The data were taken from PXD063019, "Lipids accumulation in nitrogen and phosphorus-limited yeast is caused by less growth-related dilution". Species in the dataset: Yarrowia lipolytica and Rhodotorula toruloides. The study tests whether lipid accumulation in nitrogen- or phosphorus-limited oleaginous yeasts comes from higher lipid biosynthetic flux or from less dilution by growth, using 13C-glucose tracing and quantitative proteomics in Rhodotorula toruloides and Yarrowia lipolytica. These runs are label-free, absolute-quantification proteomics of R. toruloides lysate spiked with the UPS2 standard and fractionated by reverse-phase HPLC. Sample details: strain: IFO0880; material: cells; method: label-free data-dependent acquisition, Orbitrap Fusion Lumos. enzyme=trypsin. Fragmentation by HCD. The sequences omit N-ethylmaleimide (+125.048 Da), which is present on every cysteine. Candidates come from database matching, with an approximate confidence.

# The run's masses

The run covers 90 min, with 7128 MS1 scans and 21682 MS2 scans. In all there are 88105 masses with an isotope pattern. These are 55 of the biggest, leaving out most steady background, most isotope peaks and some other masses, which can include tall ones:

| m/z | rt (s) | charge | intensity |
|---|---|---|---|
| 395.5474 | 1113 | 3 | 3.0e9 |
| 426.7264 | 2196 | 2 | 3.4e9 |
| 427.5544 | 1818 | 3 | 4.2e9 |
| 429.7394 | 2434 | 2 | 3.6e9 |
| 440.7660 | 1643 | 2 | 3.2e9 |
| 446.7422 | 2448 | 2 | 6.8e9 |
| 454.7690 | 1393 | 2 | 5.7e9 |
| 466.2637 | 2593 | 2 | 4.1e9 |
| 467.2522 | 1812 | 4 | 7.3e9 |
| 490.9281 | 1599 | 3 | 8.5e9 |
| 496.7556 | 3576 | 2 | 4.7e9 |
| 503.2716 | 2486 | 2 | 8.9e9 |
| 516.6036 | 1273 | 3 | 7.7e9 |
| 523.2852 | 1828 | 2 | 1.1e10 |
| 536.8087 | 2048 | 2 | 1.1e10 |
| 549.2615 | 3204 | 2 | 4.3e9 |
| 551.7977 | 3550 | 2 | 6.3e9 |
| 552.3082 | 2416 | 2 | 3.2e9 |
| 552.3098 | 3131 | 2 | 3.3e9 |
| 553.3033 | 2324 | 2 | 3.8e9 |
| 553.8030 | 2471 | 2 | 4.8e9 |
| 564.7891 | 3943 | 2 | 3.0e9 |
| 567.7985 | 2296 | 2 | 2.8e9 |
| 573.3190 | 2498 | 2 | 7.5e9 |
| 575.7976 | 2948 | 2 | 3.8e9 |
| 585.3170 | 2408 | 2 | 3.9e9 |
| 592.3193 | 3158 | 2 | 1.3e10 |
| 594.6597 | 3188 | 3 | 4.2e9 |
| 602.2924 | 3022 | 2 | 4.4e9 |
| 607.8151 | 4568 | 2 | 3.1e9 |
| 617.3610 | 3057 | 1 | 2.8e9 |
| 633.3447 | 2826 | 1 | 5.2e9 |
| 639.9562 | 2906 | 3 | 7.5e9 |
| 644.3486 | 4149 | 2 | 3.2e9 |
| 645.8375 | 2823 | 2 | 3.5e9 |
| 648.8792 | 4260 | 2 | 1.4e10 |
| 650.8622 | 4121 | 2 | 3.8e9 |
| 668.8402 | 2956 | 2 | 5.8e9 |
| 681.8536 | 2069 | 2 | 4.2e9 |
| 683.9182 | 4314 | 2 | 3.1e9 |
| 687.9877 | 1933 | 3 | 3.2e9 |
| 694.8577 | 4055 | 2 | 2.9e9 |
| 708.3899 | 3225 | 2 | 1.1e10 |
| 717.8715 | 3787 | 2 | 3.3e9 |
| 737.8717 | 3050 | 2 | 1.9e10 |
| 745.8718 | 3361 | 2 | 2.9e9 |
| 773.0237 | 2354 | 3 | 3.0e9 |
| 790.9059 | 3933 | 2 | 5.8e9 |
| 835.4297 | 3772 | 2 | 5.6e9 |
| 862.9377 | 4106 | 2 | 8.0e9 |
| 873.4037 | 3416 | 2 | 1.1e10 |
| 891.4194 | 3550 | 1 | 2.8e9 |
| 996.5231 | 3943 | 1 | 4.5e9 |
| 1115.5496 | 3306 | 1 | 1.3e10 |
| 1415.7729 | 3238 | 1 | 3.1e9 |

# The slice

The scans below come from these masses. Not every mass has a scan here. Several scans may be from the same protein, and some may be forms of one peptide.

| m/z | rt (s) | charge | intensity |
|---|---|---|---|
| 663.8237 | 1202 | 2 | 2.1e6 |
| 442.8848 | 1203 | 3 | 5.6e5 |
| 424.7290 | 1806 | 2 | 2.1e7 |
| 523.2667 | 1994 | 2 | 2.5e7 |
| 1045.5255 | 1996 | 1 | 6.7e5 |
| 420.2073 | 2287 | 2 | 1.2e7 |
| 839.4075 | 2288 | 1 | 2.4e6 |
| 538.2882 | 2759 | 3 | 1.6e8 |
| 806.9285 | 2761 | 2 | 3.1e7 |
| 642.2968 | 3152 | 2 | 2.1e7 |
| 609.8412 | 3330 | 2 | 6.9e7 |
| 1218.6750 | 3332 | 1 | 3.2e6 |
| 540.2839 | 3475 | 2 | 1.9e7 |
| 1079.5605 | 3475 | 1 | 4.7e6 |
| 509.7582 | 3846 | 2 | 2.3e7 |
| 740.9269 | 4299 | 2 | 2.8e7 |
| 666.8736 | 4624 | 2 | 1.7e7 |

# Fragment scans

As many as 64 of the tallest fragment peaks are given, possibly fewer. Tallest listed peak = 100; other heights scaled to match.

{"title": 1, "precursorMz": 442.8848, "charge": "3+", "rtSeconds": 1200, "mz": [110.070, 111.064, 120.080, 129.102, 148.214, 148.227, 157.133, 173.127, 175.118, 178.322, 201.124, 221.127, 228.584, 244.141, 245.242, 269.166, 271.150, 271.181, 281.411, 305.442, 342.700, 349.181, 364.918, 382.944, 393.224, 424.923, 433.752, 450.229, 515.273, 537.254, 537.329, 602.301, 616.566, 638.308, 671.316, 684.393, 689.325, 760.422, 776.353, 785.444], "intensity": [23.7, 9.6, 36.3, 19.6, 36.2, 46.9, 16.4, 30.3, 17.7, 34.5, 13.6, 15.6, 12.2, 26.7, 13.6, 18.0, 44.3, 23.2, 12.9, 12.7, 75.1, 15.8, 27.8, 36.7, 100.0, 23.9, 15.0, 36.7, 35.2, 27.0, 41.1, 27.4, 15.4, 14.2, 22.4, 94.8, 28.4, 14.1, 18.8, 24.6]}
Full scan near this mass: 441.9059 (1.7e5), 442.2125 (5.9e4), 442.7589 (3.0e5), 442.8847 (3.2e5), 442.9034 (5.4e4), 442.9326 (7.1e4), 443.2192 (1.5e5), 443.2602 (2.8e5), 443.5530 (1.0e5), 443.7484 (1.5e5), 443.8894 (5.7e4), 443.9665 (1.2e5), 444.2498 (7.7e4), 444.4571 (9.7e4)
Matched peaks: 120.08 is imm. F | 175.12 is y1+ | 244.14 is y2-H2O+ | 271.15 is b2+ | 349.18 is y3+ | 450.23 is y4+ | 515.27 is b4+ | 537.25 is y5+ | 602.30 is b5+ | 638.31 is y6+ | 671.32 is b6-H2O+ | 689.33 is b6+
Sequence: RNPFSSTSTSSR
Probability correct: 98%
Protein: a variant or close relative of Mitochondrial Rho GTPase 1 (Rt10032_c13g5181, A0A511KNR1)

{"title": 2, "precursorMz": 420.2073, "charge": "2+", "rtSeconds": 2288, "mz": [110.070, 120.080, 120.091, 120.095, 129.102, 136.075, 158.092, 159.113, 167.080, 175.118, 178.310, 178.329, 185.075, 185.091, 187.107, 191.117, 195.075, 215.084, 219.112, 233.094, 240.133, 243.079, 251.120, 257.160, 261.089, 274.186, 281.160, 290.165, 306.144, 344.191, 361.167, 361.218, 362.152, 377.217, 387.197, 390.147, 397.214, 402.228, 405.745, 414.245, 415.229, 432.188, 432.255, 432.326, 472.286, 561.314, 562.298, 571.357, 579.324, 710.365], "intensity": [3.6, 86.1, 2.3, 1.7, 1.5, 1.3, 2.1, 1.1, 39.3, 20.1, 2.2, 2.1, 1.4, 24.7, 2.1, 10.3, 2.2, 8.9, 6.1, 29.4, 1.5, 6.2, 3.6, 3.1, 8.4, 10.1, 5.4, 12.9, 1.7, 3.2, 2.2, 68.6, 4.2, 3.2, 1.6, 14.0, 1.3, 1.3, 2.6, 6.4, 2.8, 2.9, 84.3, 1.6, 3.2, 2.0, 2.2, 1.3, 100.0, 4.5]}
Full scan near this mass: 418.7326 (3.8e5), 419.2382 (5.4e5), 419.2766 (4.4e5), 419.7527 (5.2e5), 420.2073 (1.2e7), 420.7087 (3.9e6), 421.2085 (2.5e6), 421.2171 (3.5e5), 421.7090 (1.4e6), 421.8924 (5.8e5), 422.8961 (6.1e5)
Matched peaks: 120.08 is imm. F | 158.09 is y1-NH3+ | 159.11 is internal SV-CO | 175.12 is y1+ | 187.11 is internal SV | 191.12 is internal FA-CO | 219.11 is internal FA | 233.09 is a2+ | 243.08 is b2-H2O+ | 257.16 is y2-NH3+ | 261.09 is b2+ | 274.19 is y2+ | 281.16 is y5-H2O++ | 290.17 is y5++ | 306.14 is internal FAS | 344.19 is y3-NH3+ | 361.22 is y3+ | 390.15 is b3-H2O+ | 414.25 is y4-H2O+ | 415.23 is y4-NH3+ | 432.26 is y4+ | 561.31 is y5-H2O+ | 562.30 is y5-NH3+ | 579.32 is y5+ | 710.37 is y6+
Sequence: EMFASVR
Probability correct: 99%
Protein: BY PROTMAP: gi|472587370|gb|EMS24869.1| actin-interacting protein 3 [Rhodosporidium toruloides NP11] gi|647401299|emb|CDR47439.1| RHTO0S14e03708g1_1 [Rhodosporidium toruloides] (FGENESH: predicted gene_2.652, A0A0K3CAE6)

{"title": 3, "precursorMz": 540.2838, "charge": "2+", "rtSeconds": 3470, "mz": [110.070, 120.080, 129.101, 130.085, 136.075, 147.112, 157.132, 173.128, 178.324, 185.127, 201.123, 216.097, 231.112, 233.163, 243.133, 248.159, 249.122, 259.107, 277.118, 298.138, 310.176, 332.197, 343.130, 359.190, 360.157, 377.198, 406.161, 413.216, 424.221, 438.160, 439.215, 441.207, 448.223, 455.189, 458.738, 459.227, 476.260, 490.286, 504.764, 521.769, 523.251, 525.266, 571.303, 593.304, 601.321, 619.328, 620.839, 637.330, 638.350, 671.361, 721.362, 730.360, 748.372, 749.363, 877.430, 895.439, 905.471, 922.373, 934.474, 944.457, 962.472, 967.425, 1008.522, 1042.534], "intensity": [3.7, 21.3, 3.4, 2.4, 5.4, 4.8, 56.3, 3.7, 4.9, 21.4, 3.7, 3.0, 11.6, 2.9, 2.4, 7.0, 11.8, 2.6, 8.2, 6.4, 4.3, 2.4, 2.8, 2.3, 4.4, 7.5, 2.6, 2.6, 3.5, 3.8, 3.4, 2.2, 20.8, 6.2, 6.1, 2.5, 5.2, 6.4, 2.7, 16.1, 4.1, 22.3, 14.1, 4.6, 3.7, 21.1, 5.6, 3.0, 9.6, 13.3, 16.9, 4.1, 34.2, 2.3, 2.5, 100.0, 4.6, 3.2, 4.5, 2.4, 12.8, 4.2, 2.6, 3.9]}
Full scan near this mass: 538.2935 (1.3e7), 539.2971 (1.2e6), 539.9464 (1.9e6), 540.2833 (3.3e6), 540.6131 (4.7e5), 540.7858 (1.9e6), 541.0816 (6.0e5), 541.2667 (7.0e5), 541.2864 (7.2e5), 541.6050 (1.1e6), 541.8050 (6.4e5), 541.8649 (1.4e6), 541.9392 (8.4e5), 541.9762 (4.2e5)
Matched peaks: 120.08 is imm. F | 129.10 is y1-H2O+ | 130.09 is y1-NH3+ | 147.11 is y1+ | 157.13 is a2+ | 185.13 is b2+ | 243.13 is internal EL | 248.16 is y2+ | 249.12 is internal FE-CO | 259.11 is internal FE-H2O | 277.12 is internal FE | 332.20 is b3+ | 359.19 is y3-H2O+ | 377.20 is y3+ | 406.16 is internal FEE | 439.22 is y7-H2O++ | 448.22 is y7++ | 490.29 is y4+ | 504.76 is y8++ | 601.32 is y5-H2O+ | 619.33 is y5+ | 730.36 is y6-H2O+ | 748.37 is y6+ | 877.43 is y7-H2O+ | 895.44 is y7+ | 1008.52 is y8+
Sequence: ALFEELETK
Probability correct: 99%
Protein: BY PROTMAP: gi|472583240|gb|EMS20883.1| pre-mRNA-splicing factor CLF1 [Rhodosporidium toruloides NP11] gi|647401787|emb|CDR48142.1| RHTO0S16e02168g1_1 [Rhodosporidium toruloides] (FGENESH: predicted gene_2.240, A0A0K3C9K1)

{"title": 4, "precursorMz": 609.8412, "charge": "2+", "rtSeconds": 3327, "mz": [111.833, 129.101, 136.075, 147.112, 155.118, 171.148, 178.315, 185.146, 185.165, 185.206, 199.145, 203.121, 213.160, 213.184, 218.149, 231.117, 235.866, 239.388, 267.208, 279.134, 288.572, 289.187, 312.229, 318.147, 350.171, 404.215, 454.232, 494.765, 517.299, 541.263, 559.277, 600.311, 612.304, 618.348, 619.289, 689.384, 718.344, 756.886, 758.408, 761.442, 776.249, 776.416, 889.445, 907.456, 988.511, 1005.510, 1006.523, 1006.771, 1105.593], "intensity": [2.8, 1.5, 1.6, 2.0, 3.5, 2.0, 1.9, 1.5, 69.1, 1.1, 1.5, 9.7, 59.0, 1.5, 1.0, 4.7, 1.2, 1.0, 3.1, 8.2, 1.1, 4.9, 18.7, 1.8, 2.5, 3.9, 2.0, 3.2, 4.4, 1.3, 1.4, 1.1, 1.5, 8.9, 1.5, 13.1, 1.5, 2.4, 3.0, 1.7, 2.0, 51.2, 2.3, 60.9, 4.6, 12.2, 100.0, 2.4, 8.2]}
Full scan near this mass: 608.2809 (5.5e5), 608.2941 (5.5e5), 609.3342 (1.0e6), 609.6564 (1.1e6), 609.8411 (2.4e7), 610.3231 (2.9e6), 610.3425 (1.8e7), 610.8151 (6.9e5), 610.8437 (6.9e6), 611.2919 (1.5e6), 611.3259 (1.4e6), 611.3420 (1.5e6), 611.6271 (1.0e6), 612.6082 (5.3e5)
Matched peaks: 129.10 is y1-H2O+ | 147.11 is y1+ | 171.15 is internal VV-CO | 185.17 is a2+ | 199.15 is internal VV | 203.12 is internal VM-CO | 213.16 is b2+ | 218.15 is y2+ | 231.12 is internal VM | 289.19 is y3+ | 312.23 is b3+ | 318.15 is internal VMS | 404.22 is y4+ | 454.23 is y9++ | 494.77 is y10-H2O++ | 517.30 is y5+ | 618.35 is y6+ | 689.38 is y7+ | 758.41 is y8-H2O+ | 776.42 is y8+ | 889.45 is y9-H2O+ | 907.46 is y9+ | 988.51 is y10-H2O+ | 1006.52 is y10+ | 1105.59 is y11+
Sequence: IVVMSATLDAAK
Probability correct: 99%
Protein: RNA helicase (AAT19DRAFT_12967, A0A2T0AD62)

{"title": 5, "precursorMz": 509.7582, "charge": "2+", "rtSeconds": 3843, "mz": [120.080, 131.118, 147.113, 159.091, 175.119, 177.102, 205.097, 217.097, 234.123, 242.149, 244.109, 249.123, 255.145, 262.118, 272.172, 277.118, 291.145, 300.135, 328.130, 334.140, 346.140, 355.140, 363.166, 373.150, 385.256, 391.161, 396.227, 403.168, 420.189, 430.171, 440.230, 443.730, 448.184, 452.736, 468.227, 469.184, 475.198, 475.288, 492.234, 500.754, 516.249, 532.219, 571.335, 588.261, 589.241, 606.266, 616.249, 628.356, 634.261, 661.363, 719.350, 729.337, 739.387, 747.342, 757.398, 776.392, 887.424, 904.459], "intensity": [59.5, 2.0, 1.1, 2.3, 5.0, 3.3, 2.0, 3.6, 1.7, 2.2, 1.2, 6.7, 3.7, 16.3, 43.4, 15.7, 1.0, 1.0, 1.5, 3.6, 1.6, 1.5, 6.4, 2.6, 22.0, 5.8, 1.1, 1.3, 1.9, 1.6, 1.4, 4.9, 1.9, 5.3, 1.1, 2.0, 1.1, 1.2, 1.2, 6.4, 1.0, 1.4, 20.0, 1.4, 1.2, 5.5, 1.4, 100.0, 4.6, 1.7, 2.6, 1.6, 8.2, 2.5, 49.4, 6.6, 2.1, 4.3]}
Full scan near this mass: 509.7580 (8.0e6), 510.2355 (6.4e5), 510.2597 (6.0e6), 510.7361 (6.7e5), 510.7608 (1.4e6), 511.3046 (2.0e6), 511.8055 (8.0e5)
Matched peaks: 120.08 is imm. F | 159.09 is imm. W | 175.12 is y1+ | 177.10 is internal GF-CO | 205.10 is internal GF | 234.12 is a3+ | 244.11 is b3-H2O+ | 249.12 is internal FE-CO | 255.15 is y2-NH3+ | 262.12 is b3+ | 272.17 is y2+ | 277.12 is internal FE | 334.14 is internal GFE | 363.17 is a4+ | 373.15 is b4-H2O+ | 385.26 is y3+ | 391.16 is b4+ | 420.19 is a5+ | 430.17 is b5-H2O+ | 443.73 is y7-H2O++ | 448.18 is b5+ | 452.74 is y7++ | 500.75 is p-H2O++ | 571.34 is y4+ | 606.27 is a6+ | 616.25 is b6-H2O+ | 628.36 is y5+ | 634.26 is b6+ | 719.35 is a7+ | 729.34 is b7-H2O+ | 739.39 is y6-H2O+ | 747.34 is b7+ | 757.40 is y6+ | 904.46 is y7+
Sequence: GGFEGWIPR
Probability correct: 99%
Protein: RNA helicase (AAT19DRAFT_12967, A0A2T0AD62)

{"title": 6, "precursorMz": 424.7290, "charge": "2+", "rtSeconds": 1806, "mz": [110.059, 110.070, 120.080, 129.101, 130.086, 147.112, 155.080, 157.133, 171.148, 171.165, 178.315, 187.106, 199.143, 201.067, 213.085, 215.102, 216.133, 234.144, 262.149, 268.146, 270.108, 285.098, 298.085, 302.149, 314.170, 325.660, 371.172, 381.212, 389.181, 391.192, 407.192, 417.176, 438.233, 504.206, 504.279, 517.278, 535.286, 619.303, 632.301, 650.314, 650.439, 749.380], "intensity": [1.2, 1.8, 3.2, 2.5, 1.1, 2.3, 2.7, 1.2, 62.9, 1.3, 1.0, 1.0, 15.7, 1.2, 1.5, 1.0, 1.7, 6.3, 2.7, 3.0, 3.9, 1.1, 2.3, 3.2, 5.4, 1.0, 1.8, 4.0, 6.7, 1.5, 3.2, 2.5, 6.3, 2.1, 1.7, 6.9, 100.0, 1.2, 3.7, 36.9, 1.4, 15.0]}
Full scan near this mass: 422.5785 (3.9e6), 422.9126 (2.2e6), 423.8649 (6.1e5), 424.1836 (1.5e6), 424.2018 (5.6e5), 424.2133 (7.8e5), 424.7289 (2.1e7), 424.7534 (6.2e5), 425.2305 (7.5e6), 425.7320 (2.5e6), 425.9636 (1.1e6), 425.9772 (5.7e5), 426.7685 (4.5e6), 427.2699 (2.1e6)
Matched peaks: 120.08 is imm. F | 129.10 is y1-H2O+ | 130.09 is y1-NH3+ | 147.11 is y1+ | 155.08 is internal PG | 171.15 is a2+ | 187.11 is internal VD-CO | 199.14 is b2+ | 213.09 is internal DP | 215.10 is internal VD | 216.13 is y2-H2O+ | 234.14 is y2+ | 268.15 is y5++ | 270.11 is internal DPG | 302.15 is internal PGF | 314.17 is b3+ | 325.66 is y6++ | 381.21 is y3+ | 389.18 is internal PGFS | 417.18 is internal DPGF | 438.23 is y4+ | 517.28 is y5-H2O+ | 535.29 is y5+ | 632.30 is y6-H2O+ | 650.31 is y6+ | 749.38 is y7+
Sequence: VVDPGFSK
Probability correct: 99%
Protein: RNA helicase (AAT19DRAFT_12967, A0A2T0AD62)

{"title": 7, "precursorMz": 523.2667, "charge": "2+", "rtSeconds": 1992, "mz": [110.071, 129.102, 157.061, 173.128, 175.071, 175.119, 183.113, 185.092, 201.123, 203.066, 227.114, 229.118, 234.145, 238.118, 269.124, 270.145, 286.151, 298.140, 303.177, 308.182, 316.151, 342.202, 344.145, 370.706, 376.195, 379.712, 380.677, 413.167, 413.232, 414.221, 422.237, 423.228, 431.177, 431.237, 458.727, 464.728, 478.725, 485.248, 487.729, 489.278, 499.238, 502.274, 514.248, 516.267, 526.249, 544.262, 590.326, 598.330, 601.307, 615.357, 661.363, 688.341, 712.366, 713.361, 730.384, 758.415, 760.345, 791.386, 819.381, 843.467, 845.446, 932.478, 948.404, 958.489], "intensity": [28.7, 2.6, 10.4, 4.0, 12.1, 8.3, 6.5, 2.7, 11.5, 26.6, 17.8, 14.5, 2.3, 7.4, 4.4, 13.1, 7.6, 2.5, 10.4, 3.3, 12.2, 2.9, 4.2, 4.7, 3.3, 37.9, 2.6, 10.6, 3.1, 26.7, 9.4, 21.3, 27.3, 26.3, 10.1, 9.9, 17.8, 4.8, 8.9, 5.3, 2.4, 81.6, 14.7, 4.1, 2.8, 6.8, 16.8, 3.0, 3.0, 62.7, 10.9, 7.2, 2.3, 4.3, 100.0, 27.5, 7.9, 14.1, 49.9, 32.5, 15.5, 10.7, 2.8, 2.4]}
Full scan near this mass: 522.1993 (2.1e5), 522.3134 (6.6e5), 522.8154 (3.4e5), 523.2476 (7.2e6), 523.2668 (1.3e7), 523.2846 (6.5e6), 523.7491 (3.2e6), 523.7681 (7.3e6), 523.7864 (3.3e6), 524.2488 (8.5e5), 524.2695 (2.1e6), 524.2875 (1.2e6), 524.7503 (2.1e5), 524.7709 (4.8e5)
Matched peaks: 175.07 is a2+ | 175.12 is y1+ | 201.12 is internal DL-CO | 203.07 is b2+ | 229.12 is internal DL | 286.15 is y2-NH3+ | 298.14 is b3-H2O+ | 303.18 is y2+ | 308.18 is y5++ | 316.15 is b3+ | 342.20 is internal LDL | 344.15 is internal DLD | 413.17 is b4-H2O+ | 413.23 is y7-H2O++ | 422.24 is y7++ | 431.18 is b4+ | 431.24 is y3+ | 485.25 is y4-NH3+ | 502.27 is y4+ | 516.27 is a5+ | 526.25 is b5-H2O+ | 544.26 is b5+ | 598.33 is y5-NH3+ | 615.36 is y5+ | 712.37 is y6-H2O+ | 713.36 is y6-NH3+ | 730.38 is y6+ | 843.47 is y7+ | 958.49 is y8+
Sequence: SDLDLAQQR
Probability correct: 99%
Protein: Mitochondrial Rho GTPase 1 (Rt10032_c13g5181, A0A511KNR1)

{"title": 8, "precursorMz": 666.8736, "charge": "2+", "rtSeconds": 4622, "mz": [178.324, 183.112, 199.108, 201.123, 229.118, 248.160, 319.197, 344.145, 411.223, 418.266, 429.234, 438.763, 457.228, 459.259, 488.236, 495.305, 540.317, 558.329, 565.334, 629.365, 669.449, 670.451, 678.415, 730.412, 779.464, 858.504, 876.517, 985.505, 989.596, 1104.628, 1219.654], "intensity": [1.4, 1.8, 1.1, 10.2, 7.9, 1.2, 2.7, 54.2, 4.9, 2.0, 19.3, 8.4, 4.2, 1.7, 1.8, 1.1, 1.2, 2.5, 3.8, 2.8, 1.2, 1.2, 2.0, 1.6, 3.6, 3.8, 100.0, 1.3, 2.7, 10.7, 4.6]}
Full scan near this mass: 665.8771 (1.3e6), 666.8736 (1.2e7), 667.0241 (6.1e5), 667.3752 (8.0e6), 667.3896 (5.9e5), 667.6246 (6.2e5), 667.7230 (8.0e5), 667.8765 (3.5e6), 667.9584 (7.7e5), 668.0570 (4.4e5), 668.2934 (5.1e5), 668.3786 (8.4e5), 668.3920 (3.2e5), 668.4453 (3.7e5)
Matched peaks: 199.11 is internal PT | 201.12 is a2+ | 229.12 is b2+ | 248.16 is y2+ | 319.20 is y3+ | 344.15 is b3+ | 418.27 is y4+ | 429.23 is a4+ | 438.76 is y8++ | 457.23 is b4+ | 459.26 is internal PTIF | 495.31 is y9++ | 558.33 is internal PTIFV | 565.33 is y5+ | 629.37 is internal PTIFVA | 678.42 is y6+ | 779.46 is y7+ | 858.50 is y8-H2O+ | 876.52 is y8+ | 989.60 is y9+ | 1104.63 is y10+ | 1219.65 is y11+
Sequence: LDDIPTIFVATK
Probability correct: 99%
Protein: Mitochondrial Rho GTPase 1 (Rt10032_c13g5181, A0A511KNR1)

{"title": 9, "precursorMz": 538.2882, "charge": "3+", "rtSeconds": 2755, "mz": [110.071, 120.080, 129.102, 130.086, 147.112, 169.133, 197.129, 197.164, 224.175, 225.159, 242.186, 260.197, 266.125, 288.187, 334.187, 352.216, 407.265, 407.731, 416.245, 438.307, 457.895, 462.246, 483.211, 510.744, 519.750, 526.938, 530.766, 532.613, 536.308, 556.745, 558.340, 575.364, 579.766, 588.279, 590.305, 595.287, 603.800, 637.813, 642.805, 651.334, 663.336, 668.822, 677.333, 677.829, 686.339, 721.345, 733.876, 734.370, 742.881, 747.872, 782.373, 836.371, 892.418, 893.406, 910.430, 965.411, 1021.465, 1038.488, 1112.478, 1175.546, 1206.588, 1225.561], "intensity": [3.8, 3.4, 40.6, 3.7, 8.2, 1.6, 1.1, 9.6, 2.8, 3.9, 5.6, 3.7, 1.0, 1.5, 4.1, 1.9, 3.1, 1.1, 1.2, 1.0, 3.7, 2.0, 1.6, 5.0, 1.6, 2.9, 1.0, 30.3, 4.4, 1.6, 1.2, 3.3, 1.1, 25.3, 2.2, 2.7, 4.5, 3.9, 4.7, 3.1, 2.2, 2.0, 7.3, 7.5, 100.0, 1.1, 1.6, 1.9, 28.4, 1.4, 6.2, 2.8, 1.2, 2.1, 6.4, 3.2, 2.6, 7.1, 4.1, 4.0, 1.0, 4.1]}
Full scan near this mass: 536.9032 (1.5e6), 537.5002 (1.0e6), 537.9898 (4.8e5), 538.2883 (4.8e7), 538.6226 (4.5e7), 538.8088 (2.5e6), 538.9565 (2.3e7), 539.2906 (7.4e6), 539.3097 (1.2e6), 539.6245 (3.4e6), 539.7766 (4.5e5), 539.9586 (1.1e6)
Matched peaks: 110.07 is imm. H | 120.08 is imm. F | 129.10 is y1-H2O+ | 130.09 is y1-NH3+ | 147.11 is y1+ | 169.13 is internal PV-CO | 197.13 is internal PV | 224.18 is b2-H2O+ | 225.16 is b2-NH3+ | 242.19 is b2+ | 260.20 is y2+ | 266.13 is internal HQ | 288.19 is b5++ | 334.19 is internal PVH | 352.22 is b6++ | 407.27 is y3+ | 407.73 is b7-NH3++ | 416.25 is b7++ | 438.31 is b4+ | 457.90 is y11+++ | 462.25 is internal PVHQ | 510.74 is y8-H2O++ | 519.75 is y8++ | 530.77 is b9-NH3++ | 532.61 is p-NH3+++ | 536.31 is y4+ | 558.34 is b5-NH3+ | 575.36 is b5+ | 579.77 is y9-NH3++ | 588.28 is y9++ | 590.31 is internal PVHQQ | 595.29 is b10-NH3++ | 603.80 is b10++ | 637.81 is y10++ | 651.33 is y5+ | 668.82 is b11-NH3++ | 677.33 is b11++ | 677.83 is y11-NH3++ | 686.34 is y11++ | 721.35 is internal PVHQQM | 733.88 is b12++ | 734.37 is y12-NH3++ | 742.88 is y12++ | 782.37 is y6+ | 892.42 is y7-H2O+ | 893.41 is y7-NH3+ | 910.43 is y7+ | 1021.47 is y8-NH3+ | 1038.49 is y8+ | 1175.55 is y9+ | 1206.59 is b10+
Sequence: KLPVHQQMDEFLK
Probability correct: 99%
Protein: RNA helicase (AAT19DRAFT_12967, A0A2T0AD62)

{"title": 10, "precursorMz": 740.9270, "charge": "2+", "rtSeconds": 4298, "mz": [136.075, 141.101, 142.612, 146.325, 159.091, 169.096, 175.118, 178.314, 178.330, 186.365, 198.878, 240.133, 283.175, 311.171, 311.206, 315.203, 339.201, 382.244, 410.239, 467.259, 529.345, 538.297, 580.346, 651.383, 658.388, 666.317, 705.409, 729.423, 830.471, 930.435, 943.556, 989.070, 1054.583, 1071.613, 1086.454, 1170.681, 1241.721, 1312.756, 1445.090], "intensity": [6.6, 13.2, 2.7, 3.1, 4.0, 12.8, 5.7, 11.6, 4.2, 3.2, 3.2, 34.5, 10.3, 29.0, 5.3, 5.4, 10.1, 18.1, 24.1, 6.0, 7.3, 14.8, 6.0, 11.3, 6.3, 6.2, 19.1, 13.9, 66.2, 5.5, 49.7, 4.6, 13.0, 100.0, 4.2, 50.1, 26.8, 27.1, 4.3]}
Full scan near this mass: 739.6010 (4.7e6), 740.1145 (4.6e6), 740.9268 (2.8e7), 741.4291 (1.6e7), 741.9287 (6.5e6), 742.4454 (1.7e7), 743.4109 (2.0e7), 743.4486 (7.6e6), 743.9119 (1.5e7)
Matched peaks: 141.10 is a2+ | 169.10 is b2+ | 175.12 is y1+ | 240.13 is b3+ | 283.18 is a4+ | 311.17 is b4+ | 339.20 is internal PAAV | 382.24 is a5+ | 410.24 is b5+ | 467.26 is internal PAAVQ | 529.35 is y4+ | 538.30 is b6+ | 580.35 is internal PAAVQI | 651.38 is b7+ | 658.39 is y5+ | 705.41 is y13++ | 729.42 is y6+ | 830.47 is y7+ | 943.56 is y8+ | 1054.58 is y9-NH3+ | 1071.61 is y9+ | 1170.68 is y10+ | 1241.72 is y11+ | 1312.76 is y12+
Sequence: APAAVQITAEQLLR
Probability correct: 99%
Protein: BY PROTMAP: gi|472583240|gb|EMS20883.1| pre-mRNA-splicing factor CLF1 [Rhodosporidium toruloides NP11] gi|647401787|emb|CDR48142.1| RHTO0S16e02168g1_1 [Rhodosporidium toruloides] (FGENESH: predicted gene_2.240, A0A0K3C9K1)

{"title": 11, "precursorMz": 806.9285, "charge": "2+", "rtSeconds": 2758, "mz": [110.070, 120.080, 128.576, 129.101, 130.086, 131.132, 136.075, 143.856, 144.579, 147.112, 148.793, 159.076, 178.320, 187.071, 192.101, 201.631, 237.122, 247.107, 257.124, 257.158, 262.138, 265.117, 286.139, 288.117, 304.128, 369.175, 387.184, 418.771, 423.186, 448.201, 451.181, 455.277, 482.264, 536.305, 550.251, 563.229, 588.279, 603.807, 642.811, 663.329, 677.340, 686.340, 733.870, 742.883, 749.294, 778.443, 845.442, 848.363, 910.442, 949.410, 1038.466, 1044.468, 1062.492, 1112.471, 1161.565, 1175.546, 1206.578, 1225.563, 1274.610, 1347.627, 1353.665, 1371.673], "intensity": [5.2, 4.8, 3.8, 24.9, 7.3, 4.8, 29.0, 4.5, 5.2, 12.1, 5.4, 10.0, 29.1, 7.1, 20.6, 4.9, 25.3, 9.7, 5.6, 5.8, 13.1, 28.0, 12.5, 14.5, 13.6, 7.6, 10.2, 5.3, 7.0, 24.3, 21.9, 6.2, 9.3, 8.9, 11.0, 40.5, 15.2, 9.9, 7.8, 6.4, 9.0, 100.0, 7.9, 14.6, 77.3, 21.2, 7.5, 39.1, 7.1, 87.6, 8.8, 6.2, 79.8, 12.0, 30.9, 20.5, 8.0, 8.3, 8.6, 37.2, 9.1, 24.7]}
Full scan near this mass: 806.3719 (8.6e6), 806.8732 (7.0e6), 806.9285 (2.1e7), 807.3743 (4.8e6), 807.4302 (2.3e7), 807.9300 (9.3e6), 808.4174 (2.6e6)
The same neutral mass as scan 9, in a different charge state and at about the same time. Recurring here: that scan's b12++, y1+, y4+, y7+, y9+, y9++, y11++ and y12++.
Matched peaks: 110.07 is imm. H | 120.08 is imm. F | 129.10 is y1-H2O+ | 130.09 is y1-NH3+ | 147.11 is y1+ | 536.31 is y4+ | 588.28 is y9++ | 603.81 is b10++ | 677.34 is b11++ | 686.34 is y11++ | 733.87 is b12++ | 742.88 is y12++ | 910.44 is y7+ | 1175.55 is y9+ | 1206.58 is b10+ | 1274.61 is y10+ | 1353.67 is b11+ | 1371.67 is y11+
Sequence: KLPVHQQMDEFLK
Probability correct: 99%
Protein: RNA helicase (AAT19DRAFT_12967, A0A2T0AD62)

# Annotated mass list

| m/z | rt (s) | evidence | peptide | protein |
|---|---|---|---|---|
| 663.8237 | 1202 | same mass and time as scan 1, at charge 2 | RNPFSSTSTSSR | a variant or close relative of Mitochondrial Rho GTPase 1 (A0A511KNR1) |
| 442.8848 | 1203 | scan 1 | RNPFSSTSTSSR | a variant or close relative of Mitochondrial Rho GTPase 1 (A0A511KNR1) |
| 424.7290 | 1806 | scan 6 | VVDPGFSK | RNA helicase (A0A2T0AD62) |
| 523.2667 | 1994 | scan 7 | SDLDLAQQR | Mitochondrial Rho GTPase 1 (A0A511KNR1) |
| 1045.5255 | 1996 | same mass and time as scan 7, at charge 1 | SDLDLAQQR | Mitochondrial Rho GTPase 1 (A0A511KNR1) |
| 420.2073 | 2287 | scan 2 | EMFASVR | BY PROTMAP: gi|472587370|gb|EMS24869.1| actin-interacting protein 3 [Rhodosporidium toruloides NP11] gi|647401299|emb|CDR47439.1| RHTO0S14e03708g1_1 [Rhodosporidium toruloides] (A0A0K3CAE6) |
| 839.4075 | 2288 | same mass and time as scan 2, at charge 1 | EMFASVR | BY PROTMAP: gi|472587370|gb|EMS24869.1| actin-interacting protein 3 [Rhodosporidium toruloides NP11] gi|647401299|emb|CDR47439.1| RHTO0S14e03708g1_1 [Rhodosporidium toruloides] (A0A0K3CAE6) |
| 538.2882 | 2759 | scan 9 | KLPVHQQMDEFLK | RNA helicase (A0A2T0AD62) |
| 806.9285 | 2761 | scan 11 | KLPVHQQMDEFLK | RNA helicase (A0A2T0AD62) |
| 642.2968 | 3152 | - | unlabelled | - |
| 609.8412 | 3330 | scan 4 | IVVMSATLDAAK | RNA helicase (A0A2T0AD62) |
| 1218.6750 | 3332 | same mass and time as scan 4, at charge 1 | IVVMSATLDAAK | RNA helicase (A0A2T0AD62) |
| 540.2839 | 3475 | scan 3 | ALFEELETK | BY PROTMAP: gi|472583240|gb|EMS20883.1| pre-mRNA-splicing factor CLF1 [Rhodosporidium toruloides NP11] gi|647401787|emb|CDR48142.1| RHTO0S16e02168g1_1 [Rhodosporidium toruloides] (A0A0K3C9K1) |
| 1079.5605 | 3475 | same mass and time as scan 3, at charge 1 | ALFEELETK | BY PROTMAP: gi|472583240|gb|EMS20883.1| pre-mRNA-splicing factor CLF1 [Rhodosporidium toruloides NP11] gi|647401787|emb|CDR48142.1| RHTO0S16e02168g1_1 [Rhodosporidium toruloides] (A0A0K3C9K1) |
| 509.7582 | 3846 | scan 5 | GGFEGWIPR | RNA helicase (A0A2T0AD62) |
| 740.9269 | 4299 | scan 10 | APAAVQITAEQLLR | BY PROTMAP: gi|472583240|gb|EMS20883.1| pre-mRNA-splicing factor CLF1 [Rhodosporidium toruloides NP11] gi|647401787|emb|CDR48142.1| RHTO0S16e02168g1_1 [Rhodosporidium toruloides] (A0A0K3C9K1) |
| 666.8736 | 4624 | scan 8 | LDDIPTIFVATK | Mitochondrial Rho GTPase 1 (A0A511KNR1) |

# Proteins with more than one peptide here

- Scans 1, 7 and 8: 3 peptides of Mitochondrial Rho GTPase 1 (Rt10032_c13g5181, A0A511KNR1) or of its close relatives.
- Scans 3 and 10: 2 peptides of BY PROTMAP: gi|472583240|gb|EMS20883.1| pre-mRNA-splicing factor CLF1 [Rhodosporidium toruloides NP11] gi|647401787|emb|CDR48142.1| RHTO0S16e02168g1_1 [Rhodosporidium toruloides] (FGENESH: predicted gene_2.240, A0A0K3C9K1). These scans cover residues 13-26 and 382-390 of its 737 residues.
- Scans 4, 5, 6, 9 and 11: 4 peptides of RNA helicase (AAT19DRAFT_12967, A0A2T0AD62). These scans cover residues 39-47, 83-95, 236-247 and 384-391 of its 825 residues.